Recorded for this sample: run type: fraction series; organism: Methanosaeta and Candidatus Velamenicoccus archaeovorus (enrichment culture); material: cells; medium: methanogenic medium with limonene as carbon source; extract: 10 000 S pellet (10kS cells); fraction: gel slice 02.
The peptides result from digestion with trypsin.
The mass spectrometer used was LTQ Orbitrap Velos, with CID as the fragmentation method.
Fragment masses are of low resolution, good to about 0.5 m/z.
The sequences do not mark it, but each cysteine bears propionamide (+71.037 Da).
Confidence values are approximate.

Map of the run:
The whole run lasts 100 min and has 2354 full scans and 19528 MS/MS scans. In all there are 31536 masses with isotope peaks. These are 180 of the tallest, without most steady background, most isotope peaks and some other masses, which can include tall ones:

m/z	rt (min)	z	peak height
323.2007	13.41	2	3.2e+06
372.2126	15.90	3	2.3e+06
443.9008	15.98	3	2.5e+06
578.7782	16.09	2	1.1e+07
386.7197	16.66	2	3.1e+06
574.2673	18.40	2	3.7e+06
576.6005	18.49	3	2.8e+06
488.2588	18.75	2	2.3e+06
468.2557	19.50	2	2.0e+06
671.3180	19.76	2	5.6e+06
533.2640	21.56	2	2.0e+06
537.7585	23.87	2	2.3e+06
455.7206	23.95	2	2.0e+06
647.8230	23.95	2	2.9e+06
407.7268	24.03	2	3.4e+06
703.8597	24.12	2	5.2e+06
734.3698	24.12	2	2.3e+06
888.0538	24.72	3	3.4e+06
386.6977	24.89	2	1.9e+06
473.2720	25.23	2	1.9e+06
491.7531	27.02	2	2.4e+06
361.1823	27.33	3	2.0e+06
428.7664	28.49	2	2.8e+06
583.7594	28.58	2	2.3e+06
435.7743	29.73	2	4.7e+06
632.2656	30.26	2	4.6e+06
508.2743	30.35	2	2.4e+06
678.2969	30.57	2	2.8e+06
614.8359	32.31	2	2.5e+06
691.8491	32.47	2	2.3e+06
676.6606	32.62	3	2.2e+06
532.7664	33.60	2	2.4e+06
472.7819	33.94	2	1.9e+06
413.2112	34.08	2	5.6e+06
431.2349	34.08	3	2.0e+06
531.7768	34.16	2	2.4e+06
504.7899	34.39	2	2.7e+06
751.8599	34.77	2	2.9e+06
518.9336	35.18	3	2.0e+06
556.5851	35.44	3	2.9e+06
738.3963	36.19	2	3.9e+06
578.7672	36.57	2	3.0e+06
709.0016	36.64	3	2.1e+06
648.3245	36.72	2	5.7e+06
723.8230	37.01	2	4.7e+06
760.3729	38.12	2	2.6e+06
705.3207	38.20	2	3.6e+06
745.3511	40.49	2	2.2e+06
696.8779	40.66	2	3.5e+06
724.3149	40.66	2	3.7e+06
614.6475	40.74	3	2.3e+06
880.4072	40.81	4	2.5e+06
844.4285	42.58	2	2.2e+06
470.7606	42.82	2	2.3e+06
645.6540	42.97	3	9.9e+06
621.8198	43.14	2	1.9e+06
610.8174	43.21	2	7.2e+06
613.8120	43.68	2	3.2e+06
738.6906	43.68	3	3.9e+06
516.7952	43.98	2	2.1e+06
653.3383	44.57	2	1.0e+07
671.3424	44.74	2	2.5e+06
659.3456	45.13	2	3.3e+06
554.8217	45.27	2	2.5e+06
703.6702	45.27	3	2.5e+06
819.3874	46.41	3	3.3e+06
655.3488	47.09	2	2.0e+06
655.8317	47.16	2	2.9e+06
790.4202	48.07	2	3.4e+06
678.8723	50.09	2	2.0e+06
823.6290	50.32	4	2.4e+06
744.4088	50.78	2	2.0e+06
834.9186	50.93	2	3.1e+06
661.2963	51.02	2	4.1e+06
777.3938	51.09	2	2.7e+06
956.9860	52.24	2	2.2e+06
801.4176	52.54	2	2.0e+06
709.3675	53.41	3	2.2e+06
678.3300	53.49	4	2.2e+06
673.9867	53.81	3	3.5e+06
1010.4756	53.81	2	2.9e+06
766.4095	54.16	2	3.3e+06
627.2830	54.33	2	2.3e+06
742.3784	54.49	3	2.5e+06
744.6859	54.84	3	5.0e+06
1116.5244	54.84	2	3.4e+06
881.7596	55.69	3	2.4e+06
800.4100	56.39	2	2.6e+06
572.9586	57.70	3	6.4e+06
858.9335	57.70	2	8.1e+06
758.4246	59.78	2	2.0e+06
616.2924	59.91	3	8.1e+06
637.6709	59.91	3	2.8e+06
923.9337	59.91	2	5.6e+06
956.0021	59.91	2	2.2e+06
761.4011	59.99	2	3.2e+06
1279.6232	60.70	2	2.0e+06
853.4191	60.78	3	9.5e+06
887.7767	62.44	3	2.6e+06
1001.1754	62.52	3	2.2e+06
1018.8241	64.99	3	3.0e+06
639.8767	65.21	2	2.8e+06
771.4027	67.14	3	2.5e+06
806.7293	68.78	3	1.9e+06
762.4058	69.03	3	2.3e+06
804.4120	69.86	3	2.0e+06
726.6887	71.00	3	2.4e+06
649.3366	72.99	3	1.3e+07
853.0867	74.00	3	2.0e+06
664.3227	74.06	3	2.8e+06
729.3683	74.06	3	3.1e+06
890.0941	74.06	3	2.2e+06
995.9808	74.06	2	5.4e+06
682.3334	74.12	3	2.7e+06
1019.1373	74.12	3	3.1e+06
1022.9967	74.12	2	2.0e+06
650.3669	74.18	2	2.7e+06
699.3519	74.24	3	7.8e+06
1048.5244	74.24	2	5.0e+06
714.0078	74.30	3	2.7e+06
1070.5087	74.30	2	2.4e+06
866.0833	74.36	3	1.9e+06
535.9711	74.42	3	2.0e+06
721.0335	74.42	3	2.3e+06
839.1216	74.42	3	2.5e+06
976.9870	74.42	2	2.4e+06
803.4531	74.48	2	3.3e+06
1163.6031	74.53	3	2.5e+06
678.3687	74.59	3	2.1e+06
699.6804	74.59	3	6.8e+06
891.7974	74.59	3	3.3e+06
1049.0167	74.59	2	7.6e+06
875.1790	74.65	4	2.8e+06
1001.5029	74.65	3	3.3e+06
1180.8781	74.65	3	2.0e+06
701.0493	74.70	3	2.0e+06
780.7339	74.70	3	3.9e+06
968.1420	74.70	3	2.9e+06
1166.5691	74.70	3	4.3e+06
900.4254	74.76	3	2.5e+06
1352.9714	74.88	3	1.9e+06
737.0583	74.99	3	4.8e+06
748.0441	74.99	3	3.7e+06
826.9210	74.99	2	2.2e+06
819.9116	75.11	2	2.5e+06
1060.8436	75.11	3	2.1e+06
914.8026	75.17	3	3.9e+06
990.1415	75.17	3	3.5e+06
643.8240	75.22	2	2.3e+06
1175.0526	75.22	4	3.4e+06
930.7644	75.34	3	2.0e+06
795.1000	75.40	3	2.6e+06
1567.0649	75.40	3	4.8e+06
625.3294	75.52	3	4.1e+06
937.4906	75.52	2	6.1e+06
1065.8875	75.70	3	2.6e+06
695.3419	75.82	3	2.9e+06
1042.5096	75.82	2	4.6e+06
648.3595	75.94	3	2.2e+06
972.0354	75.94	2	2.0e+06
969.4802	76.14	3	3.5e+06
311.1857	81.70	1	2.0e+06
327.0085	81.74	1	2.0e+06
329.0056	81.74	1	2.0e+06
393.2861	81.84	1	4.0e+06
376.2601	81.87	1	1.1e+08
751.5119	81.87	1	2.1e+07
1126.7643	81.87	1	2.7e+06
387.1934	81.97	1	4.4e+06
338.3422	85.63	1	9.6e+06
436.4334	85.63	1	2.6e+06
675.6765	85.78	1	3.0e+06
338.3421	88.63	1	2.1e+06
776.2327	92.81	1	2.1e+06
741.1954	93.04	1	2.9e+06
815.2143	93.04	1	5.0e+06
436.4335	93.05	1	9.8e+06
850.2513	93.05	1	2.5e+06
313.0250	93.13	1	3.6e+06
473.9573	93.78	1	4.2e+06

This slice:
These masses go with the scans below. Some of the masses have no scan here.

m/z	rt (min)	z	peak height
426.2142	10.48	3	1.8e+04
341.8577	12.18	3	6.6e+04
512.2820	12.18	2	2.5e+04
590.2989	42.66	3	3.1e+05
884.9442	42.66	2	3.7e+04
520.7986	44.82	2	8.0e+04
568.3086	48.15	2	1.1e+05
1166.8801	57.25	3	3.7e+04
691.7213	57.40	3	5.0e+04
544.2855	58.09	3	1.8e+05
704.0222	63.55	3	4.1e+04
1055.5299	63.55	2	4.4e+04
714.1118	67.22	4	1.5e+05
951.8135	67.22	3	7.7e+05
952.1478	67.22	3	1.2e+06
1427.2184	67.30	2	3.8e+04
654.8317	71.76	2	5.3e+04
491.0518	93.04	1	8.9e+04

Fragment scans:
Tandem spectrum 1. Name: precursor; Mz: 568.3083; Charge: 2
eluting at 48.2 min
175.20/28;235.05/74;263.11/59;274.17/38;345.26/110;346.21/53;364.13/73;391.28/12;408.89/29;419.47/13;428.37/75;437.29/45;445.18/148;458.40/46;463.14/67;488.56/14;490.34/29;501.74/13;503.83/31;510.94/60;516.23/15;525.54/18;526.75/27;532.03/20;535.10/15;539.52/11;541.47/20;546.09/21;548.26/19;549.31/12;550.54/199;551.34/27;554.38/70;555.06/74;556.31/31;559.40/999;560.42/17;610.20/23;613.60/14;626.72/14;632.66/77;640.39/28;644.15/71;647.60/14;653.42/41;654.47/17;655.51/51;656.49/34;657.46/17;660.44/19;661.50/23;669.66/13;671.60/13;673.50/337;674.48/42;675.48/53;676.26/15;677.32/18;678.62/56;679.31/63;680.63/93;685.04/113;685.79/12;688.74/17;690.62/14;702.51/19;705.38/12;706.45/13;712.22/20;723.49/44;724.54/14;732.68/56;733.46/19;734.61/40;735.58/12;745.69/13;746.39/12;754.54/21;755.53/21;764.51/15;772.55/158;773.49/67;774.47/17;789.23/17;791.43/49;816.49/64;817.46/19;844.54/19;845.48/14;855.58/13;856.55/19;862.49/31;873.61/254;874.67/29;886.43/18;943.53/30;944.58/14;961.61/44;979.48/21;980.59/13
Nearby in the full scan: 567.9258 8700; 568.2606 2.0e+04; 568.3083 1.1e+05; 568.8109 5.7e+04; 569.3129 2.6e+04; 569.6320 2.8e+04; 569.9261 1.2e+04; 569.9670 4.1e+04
Candidates, best first:
#1 DFTVNTLAVR, probability 0.99
Ions assigned:
y1 175.20
b2 263.11
y2 274.17
y3 345.26
b3 364.13
b4-18 445.18
y4 458.40
b4 463.14
y5-18 541.47
y6-18 655.51
y6 673.50
y6 13C 674.48
y7-18 754.54
y7-17 755.53
y7 772.55
b7 791.43
b8 862.49
y8 873.61
y8 13C 874.67
b9-18 943.53
b9 961.61

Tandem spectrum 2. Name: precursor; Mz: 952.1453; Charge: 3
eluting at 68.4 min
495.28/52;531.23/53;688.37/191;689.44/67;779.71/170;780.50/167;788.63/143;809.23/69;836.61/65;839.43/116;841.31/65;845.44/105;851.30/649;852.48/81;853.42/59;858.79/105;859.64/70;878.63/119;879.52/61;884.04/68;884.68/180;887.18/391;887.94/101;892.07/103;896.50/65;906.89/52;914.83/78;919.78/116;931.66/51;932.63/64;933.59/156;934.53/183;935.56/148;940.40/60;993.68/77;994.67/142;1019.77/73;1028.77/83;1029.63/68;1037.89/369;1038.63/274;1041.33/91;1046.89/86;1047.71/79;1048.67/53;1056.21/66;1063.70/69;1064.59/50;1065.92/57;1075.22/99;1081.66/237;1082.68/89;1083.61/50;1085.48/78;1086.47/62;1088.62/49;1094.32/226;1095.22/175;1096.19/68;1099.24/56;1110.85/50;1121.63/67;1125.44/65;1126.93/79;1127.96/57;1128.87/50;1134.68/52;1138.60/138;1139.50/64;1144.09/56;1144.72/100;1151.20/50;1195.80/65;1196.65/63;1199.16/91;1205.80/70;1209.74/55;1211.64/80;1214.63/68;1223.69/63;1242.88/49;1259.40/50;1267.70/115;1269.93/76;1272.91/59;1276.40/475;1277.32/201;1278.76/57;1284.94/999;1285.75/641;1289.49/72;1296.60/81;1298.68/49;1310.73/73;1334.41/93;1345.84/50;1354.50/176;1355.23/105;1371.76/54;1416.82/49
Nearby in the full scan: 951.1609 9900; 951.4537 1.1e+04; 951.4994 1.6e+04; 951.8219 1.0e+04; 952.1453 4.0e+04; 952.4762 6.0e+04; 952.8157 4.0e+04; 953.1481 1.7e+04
Candidates, best first:
#1 SVVPGQVISTLGGTFTNN[Deamidated]ETYDQQGLK, probability 0.45
#2 SVVPGQVISTLGGTFTN[Deamidated]NETYDQQGLK, probability 0.20
#3 SVVPGQVISTLGGTFTNNETYDQ[Deamidated]QGLK, probability 0.10
#4 SVVPGQVISTLGGTFTNNETYDQQ[Deamidated]GLK, probability 0.10
Ions assigned, taking the likeliest candidate:
y6 688.37
y6 13C 689.44
y7 851.30
y7 13C 852.48
y15^2 858.79
b18-18^2 or y16-18^2 878.63
y16^2 or b18^2 887.18
y8-18 934.53
y18^2 994.67
y19^2 1037.89
b21-18^2 1075.22
b11 1081.66
b11 13C 1082.68
b12-17 1121.63
b12 1138.60
b12 13C 1139.50
y21^2 1144.09
b13 1195.80
y22-18^2 1199.16
b14-18 1278.76
y24^2 1284.94
b14 1296.60
y11 1310.73

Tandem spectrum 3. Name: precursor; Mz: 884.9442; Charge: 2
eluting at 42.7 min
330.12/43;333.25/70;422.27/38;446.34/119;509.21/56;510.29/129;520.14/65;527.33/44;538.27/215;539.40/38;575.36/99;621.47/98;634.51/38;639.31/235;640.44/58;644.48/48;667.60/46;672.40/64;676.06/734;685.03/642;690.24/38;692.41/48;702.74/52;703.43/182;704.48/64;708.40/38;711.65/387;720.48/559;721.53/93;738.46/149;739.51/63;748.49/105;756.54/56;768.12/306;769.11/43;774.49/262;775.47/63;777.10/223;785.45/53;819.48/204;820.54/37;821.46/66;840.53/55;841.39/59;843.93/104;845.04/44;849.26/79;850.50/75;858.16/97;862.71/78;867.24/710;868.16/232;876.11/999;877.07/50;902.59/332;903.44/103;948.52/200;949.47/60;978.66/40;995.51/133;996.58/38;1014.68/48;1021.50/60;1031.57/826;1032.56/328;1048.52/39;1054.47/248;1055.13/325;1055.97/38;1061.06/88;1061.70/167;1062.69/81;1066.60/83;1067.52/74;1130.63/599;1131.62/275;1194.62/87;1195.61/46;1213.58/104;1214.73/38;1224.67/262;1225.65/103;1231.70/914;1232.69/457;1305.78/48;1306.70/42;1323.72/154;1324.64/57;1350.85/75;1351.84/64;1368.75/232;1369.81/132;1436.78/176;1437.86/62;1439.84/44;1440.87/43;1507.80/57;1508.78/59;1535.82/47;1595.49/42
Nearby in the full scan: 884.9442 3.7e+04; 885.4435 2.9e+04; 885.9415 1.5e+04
Candidates, best first:
#1 SEIAHTVEQAQEIASR, probability 0.99
Ions assigned:
b3 330.12
y3 333.25
y4 446.34
a5 510.29
b5 538.27
b5 13C 539.40
y5 575.36
b6-18 621.47
b6 639.31
b6 13C 640.44
y12-18^2 676.06
y12^2 685.03
y6 703.43
y6 13C 704.48
y13^2 or b7-18 720.48
b7 738.46
b7 13C 739.51
y7-18 756.54
y14-18^2 768.12
y7 774.49
y7 13C 775.47
y14^2 777.10
prec-18^2 876.11
y8 902.59
y8 13C 903.44
b9 995.51
b9 13C 996.58
y9 1031.57
y9 13C 1032.56
b10-18 1048.52
b10 1066.60
y10 1130.63
y10 13C 1131.62
b11 1194.62
b11 13C 1195.61
y11-18 1213.58
y11 1231.70
y11 13C 1232.69
b12-18 1305.78
b12 1323.72
b12 13C 1324.64
y12 1368.75
y12 13C 1369.81
b13 1436.78
b13 13C 1437.86
y13 1439.84
y13 13C 1440.87
b14 1507.80
b14 13C 1508.78
y14-17 1535.82

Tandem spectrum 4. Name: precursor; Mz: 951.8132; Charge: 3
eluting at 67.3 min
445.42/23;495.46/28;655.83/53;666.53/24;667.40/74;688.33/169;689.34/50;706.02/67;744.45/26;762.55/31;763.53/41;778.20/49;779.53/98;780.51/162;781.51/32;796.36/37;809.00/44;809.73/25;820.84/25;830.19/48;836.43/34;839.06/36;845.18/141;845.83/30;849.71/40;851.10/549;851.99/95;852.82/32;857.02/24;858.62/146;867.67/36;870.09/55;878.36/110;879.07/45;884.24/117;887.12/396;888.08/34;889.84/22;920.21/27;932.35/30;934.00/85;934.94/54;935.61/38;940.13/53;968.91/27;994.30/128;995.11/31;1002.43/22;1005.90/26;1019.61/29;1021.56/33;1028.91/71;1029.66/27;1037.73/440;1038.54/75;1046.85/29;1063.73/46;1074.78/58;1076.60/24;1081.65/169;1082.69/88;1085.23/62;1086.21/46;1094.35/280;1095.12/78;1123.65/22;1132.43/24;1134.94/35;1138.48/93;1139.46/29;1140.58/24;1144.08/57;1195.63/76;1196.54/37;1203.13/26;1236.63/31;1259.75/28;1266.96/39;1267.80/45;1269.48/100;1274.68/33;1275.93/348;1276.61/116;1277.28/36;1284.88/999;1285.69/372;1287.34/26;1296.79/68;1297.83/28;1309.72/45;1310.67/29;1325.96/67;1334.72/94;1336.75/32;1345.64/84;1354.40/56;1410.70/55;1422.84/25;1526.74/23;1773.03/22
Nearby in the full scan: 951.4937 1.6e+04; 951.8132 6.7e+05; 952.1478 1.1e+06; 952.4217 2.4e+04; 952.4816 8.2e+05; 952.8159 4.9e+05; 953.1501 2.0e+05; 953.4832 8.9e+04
Candidates, best first:
#1 SVVPGQVISTLGGTFTNNETYDQQGLK, probability 0.99
Ions assigned:
y4 445.42
b7 667.40
y6 688.33
y6 13C 689.34
b8-18 762.55
y13^2 779.53
b8 780.51
b8 13C 781.51
y7 851.10
y7 13C 851.99
y15^2 858.62
y16^2 or b18^2 887.12
y18^2 994.30
y19^2 1037.73
b11 or y9 1081.65
y20^2 1094.35
b12 1138.48
b12 13C 1139.46
b24^2 1269.48
y24^2 1284.88
b14 1296.79
y11 1309.72
y11 13C 1310.67
b26-18^2 or b26-17^2 1345.64
y12 1410.70

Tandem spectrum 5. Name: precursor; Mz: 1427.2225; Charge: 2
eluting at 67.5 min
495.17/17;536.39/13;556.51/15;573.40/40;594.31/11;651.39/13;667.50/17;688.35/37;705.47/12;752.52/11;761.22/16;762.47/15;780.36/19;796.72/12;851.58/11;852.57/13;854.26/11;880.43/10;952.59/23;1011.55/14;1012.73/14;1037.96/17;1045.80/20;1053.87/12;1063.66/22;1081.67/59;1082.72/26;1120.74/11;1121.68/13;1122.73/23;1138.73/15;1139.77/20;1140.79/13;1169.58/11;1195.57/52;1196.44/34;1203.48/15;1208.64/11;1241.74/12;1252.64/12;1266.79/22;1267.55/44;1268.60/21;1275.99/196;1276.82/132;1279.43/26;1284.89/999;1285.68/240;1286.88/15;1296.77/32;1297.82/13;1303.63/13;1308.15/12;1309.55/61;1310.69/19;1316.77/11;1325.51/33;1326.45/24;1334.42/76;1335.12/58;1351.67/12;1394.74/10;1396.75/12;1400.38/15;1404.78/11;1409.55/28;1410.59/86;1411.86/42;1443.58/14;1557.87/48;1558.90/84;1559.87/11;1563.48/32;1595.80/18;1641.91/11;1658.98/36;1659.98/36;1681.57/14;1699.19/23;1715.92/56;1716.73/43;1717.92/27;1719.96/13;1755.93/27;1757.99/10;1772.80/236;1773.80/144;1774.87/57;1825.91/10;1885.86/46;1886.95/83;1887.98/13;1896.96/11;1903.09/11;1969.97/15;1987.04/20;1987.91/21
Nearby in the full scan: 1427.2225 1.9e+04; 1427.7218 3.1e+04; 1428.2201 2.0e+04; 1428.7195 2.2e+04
The same neutral mass as scan 4, in a different charge state and at about the same time. Shared peaks include scan 4's b14, y6, y11, y12 and y24^2.
Candidates, best first:
#1 SVVPGQVISTLGGTFTNNETYDQQGLK, probability 0.99
Ions assigned:
y5 573.40
y6 688.35
y8 952.59
y24-18^2 or y24-17^2 1275.99
y24^2 1284.89
b14 1296.77
b14 13C 1297.82
y11 1309.55
y11 13C 1310.69
y25^2 1334.42
y12 1410.59
y13 1557.87
b17 1658.98
b17 13C 1659.98
y15 1715.92
y15 13C 1716.73
y16 1772.80
y16 13C 1773.80
y17 1885.86

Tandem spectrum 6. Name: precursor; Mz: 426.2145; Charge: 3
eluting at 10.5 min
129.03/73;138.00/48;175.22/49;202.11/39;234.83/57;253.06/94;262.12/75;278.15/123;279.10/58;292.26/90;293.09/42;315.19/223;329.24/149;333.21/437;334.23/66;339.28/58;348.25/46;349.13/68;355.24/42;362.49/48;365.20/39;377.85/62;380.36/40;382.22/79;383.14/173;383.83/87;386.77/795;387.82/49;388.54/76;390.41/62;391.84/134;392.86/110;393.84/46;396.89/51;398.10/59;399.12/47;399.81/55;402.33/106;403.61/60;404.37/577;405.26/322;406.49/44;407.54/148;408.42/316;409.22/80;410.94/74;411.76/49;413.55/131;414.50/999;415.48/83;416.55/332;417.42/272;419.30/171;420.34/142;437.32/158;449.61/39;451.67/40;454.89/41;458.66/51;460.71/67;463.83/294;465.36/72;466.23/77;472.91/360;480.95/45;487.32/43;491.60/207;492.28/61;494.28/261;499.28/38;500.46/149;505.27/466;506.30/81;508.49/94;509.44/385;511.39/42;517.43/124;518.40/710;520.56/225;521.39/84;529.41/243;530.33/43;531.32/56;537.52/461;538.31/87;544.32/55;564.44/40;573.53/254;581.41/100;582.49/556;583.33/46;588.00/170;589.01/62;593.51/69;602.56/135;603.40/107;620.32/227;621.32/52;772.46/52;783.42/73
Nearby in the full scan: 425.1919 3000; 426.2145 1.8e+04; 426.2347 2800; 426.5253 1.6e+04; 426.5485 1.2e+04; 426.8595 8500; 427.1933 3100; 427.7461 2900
Candidates, best first:
#1 LKDHYDTAASR, probability 0.99
Ions assigned:
y1 175.22
y5^2 253.06
y2 262.12
y3-18 315.19
a3 or b5^2 329.24
y3 333.21
b6^2 386.77
y4 404.37
b7^2 437.32
y8^2 460.71
b8-18^2 463.83
b8^2 472.91
b4 494.28
y5 505.27
y5 13C 506.30
b9^2 508.49
y9^2 518.40
y10^2 582.49
y6 620.32
y6 13C 621.32
b6 772.46
y7 783.42

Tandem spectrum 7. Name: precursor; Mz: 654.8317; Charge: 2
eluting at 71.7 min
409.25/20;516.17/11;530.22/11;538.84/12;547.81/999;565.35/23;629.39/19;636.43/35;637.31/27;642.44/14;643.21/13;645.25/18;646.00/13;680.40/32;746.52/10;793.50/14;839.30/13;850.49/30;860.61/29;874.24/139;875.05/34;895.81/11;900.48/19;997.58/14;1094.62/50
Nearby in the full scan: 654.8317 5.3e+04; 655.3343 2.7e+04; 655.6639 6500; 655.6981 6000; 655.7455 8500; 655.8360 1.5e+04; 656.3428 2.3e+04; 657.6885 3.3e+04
Candidates, best first:
#1 DVPFGLDGVFSR, probability 0.99
Ions assigned:
y3 409.25
y10^2 547.81
y5 565.35
b6 629.39
y6 680.40
y8 850.49
b9 900.48
y10 1094.62

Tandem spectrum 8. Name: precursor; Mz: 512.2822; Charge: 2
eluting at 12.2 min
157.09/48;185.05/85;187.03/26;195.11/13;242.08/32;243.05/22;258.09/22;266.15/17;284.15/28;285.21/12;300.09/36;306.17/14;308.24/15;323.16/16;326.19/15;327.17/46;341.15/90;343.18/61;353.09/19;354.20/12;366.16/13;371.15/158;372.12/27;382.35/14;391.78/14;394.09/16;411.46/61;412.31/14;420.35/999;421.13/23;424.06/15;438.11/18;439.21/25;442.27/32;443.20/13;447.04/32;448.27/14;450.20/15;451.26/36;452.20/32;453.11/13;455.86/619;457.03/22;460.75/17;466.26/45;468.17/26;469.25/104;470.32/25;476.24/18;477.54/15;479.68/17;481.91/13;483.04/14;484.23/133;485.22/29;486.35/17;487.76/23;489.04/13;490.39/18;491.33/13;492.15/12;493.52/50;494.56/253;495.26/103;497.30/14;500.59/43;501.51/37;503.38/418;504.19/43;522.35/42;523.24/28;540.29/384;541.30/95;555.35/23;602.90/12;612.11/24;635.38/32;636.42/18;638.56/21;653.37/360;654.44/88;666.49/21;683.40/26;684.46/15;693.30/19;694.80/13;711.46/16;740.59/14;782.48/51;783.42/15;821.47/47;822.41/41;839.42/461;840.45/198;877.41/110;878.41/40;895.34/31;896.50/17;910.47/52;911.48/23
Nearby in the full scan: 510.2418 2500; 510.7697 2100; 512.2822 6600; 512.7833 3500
Candidates, best first:
#1 LAGEIAQGHK, probability 0.99
Ions assigned:
a2 157.09
b2 185.05
b3 242.08
y2 284.15
y6^2 327.17
y3 341.15
a4 343.18
b4 371.15
b4 13C 372.12
y8^2 420.35
y4-18 451.26
y9^2 455.86
b5-18 466.26
y4 469.25
y4 13C 470.32
b5 484.23
b5 13C 485.22
prec-18^2 503.38
y5 540.29
y5 13C 541.30
b6 555.35
y6-18 635.38
y6 653.37
y6 13C 654.44
b7 683.40
b7 13C 684.46
y7 782.48
y7 13C 783.42
y8-18 821.47
y8 839.42
y8 13C 840.45
b9 877.41
b9 13C 878.41
y9 910.47
y9 13C 911.48

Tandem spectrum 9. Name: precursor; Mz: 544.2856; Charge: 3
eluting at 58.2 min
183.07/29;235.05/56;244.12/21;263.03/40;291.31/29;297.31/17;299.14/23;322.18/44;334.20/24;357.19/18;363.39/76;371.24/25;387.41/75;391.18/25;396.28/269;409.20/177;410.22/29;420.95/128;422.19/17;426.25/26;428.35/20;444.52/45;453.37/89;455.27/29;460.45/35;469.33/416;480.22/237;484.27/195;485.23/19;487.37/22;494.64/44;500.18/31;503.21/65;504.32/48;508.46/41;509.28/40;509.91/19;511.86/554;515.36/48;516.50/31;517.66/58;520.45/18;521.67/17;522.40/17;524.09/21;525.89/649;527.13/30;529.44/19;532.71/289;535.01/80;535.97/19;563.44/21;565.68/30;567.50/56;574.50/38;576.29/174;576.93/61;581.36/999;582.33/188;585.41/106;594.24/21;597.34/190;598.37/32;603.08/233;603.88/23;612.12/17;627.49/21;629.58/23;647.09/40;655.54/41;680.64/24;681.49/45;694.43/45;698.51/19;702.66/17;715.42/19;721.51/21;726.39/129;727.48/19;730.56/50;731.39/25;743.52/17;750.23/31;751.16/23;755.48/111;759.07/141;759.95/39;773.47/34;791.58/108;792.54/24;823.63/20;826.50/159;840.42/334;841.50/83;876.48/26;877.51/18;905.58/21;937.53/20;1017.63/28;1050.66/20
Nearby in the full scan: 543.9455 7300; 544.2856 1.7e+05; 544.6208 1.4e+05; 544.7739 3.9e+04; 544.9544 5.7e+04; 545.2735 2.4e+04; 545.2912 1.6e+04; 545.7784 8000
Candidates, best first: unassigned

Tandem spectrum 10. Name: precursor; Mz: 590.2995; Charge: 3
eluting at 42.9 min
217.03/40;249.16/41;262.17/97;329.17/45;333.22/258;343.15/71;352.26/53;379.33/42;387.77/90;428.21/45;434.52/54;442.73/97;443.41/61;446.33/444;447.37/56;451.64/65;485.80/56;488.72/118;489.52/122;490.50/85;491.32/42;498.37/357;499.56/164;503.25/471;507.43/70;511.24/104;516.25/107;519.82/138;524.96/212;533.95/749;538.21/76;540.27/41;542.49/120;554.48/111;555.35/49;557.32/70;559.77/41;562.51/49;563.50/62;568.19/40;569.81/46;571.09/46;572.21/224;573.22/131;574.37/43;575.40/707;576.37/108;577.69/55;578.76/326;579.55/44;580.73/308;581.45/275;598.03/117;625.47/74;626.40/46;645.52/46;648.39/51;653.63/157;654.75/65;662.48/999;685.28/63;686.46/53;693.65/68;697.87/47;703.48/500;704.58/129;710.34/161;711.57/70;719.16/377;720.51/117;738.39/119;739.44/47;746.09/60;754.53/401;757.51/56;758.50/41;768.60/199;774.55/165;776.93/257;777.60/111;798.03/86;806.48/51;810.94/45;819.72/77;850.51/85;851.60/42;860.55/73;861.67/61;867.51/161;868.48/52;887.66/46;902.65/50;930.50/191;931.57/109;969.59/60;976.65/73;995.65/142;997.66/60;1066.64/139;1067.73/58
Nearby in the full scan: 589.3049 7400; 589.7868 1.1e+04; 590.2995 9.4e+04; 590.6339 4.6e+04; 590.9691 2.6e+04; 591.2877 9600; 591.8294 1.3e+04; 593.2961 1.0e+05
Same neutral mass as scan 3, in a different charge state and at about the same time. Shared peaks include that scan's b10, y3, y4, y5, y6, y7, y8 and y14^2.
Candidates, best first:
#1 SEIAHTVEQAQEIASR, probability 0.99
Ions assigned:
y2 262.17
y3 333.22
y7^2 387.77
y4 446.33
y4 13C 447.37
b9-18^2 489.52
b9^2 498.37
y9^2 516.25
b10-18^2 524.96
b10^2 533.95
y5 575.40
y5 13C 576.37
b11^2 598.03
b12-18^2 653.63
b12^2 662.48
y6 703.48
y6 13C 704.58
b13^2 719.16
y13^2 or b7-18 720.51
b7 738.39
b7 13C 739.44
b14^2 754.53
y7-17 757.51
y7 774.55
y14^2 776.93
b15^2 798.03
b8 867.51
b8 13C 868.48
y8 902.65
b9 995.65
b10 1066.64
b10 13C 1067.73

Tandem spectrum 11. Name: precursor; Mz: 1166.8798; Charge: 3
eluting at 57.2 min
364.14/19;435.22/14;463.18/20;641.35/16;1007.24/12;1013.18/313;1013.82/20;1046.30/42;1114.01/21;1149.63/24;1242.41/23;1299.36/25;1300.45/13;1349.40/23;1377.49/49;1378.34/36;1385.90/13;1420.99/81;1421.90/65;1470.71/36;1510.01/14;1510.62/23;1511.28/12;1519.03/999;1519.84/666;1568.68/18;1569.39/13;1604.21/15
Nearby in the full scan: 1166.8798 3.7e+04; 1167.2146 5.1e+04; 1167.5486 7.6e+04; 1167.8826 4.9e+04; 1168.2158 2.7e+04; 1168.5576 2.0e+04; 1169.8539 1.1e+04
Candidates, best first:
#1 YEAVPVSGVDNAAYYYSTYSEGKDEVPVSPNK, probability 0.90
Ions assigned:
b3 364.14
b4 463.18
y28^3 1013.18
y19^2 1114.01
y23^2 1299.36
y25^2 1377.49
y26^2 or b26-18^2 1420.99
y28^2 1519.03

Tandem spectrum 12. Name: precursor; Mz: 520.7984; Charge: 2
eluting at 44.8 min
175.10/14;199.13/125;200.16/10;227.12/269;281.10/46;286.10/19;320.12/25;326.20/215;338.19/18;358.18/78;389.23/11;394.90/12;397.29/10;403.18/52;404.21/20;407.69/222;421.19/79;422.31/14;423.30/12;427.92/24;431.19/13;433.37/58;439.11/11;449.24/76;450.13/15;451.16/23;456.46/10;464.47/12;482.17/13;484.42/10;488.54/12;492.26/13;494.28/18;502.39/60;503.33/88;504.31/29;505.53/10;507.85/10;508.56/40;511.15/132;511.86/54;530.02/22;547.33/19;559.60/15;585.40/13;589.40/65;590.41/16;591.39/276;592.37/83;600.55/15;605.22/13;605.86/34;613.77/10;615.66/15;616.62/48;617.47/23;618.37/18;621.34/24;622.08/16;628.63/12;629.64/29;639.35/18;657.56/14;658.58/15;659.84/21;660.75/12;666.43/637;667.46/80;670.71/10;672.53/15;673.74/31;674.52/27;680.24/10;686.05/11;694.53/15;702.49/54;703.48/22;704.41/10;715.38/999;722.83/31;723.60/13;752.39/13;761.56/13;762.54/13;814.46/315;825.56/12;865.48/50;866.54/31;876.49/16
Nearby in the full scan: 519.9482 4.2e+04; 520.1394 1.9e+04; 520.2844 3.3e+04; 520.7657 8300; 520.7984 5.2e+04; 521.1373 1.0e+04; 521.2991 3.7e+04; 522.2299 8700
Candidates, best first:
#1 IIVPAWEGR, probability 0.99
Ions assigned:
a2 199.13
b2 227.12
b3 326.20
y6^2 358.18
y7^2 407.69
prec-18^2 511.86
y6 715.38
y7 814.46

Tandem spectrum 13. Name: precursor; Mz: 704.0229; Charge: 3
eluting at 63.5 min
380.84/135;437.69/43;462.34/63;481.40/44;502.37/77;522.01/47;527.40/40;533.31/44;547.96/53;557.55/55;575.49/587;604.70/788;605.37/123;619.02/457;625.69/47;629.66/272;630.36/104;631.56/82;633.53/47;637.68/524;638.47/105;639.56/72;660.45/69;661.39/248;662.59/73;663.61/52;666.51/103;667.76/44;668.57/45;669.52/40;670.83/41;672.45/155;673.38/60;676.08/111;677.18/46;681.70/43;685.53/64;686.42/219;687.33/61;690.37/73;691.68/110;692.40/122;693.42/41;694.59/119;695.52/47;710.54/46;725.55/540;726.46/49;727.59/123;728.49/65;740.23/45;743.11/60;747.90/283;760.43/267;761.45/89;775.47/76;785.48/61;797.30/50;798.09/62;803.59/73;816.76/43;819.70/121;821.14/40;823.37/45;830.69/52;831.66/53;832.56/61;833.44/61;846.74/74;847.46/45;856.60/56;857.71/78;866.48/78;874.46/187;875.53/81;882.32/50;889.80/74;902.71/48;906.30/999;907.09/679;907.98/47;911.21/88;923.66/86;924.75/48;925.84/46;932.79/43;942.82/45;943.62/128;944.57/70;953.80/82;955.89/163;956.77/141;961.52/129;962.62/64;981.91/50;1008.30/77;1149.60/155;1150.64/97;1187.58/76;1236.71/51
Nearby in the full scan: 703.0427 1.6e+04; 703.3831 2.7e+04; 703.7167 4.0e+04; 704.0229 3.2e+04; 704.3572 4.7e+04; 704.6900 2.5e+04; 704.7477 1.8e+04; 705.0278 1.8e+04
Candidates, best first:
#1 YALEAINVSPEYPM[Oxidation]LIDR, probability 0.99
Ions assigned:
y6^2 380.84
y9^2 575.49
y10^2 619.02
b6 661.39
b12^2 676.08
y12^2 725.55
y6 760.43
y6 13C 761.45
b7 775.47
b8 874.46
b8 13C 875.53
b16^2 911.21
b9 961.52
b9 13C 962.62
y9 1149.60
y9 13C 1150.64
b11 1187.58
y10 1236.71

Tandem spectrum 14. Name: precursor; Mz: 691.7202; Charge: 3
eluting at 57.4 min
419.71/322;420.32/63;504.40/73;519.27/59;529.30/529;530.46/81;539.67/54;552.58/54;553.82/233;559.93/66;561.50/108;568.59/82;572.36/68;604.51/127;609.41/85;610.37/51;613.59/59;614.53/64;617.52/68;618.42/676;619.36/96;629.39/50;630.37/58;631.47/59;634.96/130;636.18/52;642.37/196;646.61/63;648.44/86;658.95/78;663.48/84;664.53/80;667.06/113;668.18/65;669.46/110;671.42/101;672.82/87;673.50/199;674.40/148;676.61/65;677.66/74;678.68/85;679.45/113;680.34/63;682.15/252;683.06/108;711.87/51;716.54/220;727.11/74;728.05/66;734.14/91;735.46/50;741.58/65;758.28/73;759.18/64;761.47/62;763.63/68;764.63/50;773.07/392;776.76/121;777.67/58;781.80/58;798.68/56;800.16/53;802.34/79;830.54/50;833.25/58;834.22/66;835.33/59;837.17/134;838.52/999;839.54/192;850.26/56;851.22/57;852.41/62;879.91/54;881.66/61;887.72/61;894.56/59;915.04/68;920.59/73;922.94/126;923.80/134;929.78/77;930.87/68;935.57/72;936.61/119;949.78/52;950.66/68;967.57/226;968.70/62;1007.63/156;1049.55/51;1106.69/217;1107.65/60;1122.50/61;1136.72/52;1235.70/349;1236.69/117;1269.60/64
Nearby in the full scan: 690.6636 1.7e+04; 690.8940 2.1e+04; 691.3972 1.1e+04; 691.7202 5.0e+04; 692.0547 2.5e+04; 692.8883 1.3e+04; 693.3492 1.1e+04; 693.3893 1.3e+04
Candidates, best first:
#1 WIVAHGETLVEPVLPGTVR, probability 0.99
Ions assigned:
y8^2 419.71
y5 529.30
y5 13C 530.46
b10^2 553.82
b11-18^2 609.41
b11^2 618.42
y6 642.37
b12^2 667.06
b13^2 716.54
y14^2 734.14
b14^2 773.07
y8 838.52
y8 13C 839.54
b8 894.56
y9 967.57
y9 13C 968.70
b9 1007.63
b10 1106.69
b10 13C 1107.65
b11 1235.70
b11 13C 1236.69

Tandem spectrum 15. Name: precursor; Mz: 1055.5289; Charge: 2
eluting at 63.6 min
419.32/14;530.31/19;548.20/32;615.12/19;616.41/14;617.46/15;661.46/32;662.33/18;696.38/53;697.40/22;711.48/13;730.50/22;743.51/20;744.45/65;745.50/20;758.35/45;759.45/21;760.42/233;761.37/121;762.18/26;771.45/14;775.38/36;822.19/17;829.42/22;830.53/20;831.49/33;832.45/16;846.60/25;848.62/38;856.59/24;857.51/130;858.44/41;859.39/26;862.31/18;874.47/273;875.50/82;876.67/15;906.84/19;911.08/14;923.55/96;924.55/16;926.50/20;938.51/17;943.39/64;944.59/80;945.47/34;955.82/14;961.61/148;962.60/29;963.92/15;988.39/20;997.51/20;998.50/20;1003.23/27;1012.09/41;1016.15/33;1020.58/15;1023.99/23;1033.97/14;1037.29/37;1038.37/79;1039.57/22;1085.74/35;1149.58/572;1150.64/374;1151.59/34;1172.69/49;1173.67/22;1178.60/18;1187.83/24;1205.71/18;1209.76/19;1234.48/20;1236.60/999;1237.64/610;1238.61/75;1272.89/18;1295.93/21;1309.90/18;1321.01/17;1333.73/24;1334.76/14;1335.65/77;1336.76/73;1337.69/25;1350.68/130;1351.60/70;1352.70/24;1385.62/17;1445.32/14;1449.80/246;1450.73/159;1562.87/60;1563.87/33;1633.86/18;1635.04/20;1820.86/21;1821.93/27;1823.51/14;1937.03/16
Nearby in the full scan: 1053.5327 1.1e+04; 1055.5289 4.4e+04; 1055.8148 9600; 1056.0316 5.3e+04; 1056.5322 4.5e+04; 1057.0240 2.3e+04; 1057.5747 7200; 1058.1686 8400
The same neutral mass as scan 13, at another charge and at about the same time. Recurring here: that scan's b6, b7, b8, b9, y6, y9 and y10.
Candidates, best first:
#1 YALEAINVSPEYPM[Oxidation]LIDR, probability 0.99
Ions assigned:
b5 548.20
b6 661.46
b6 13C 662.33
b7-17 758.35
b7-17 13C 759.45
y6 760.42
y6 13C 761.37
b7 775.38
a8 846.60
b8-18 856.59
b8-17 857.51
b8-17 13C 858.44
b8 874.47
b8 13C 875.50
y7 923.55
y7 13C 924.55
b9-17 944.59
b9-17 13C 945.47
b9 961.61
b9 13C 962.60
y9 1149.58
y9 13C 1150.64
y10 1236.60
y10 13C 1237.64
b12-17 1333.73
b12-17 13C 1334.76
y11 1335.65
y11 13C 1336.76
b12 1350.68
b12 13C 1351.60
y12 1449.80
y12 13C 1450.73
y13 1562.87
y13 13C 1563.87
b16 1820.86
b16 13C 1821.93

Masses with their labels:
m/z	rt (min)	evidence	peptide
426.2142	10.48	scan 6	LKDHYDTAASR
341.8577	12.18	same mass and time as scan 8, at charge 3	LAGEIAQGHK
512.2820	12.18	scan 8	LAGEIAQGHK
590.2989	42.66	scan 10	SEIAHTVEQAQEIASR
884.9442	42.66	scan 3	SEIAHTVEQAQEIASR
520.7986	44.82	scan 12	IIVPAWEGR
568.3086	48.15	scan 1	DFTVNTLAVR
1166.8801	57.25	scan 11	YEAVPVSGVDNAAYYYSTYSEGKDEVPVSPNK
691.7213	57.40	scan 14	WIVAHGETLVEPVLPGTVR
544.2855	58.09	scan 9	unassigned
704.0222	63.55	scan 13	YALEAINVSPEYPM[Oxidation]LIDR
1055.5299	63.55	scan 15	YALEAINVSPEYPM[Oxidation]LIDR
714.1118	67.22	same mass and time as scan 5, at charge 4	SVVPGQVISTLGGTFTNNETYDQQGLK
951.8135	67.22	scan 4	SVVPGQVISTLGGTFTNNETYDQQGLK
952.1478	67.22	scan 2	SVVPGQVISTLGGTFTNN[Deamidated]ETYDQQGLK (site uncertain)
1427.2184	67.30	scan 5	SVVPGQVISTLGGTFTNNETYDQQGLK
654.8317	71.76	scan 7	DVPFGLDGVFSR
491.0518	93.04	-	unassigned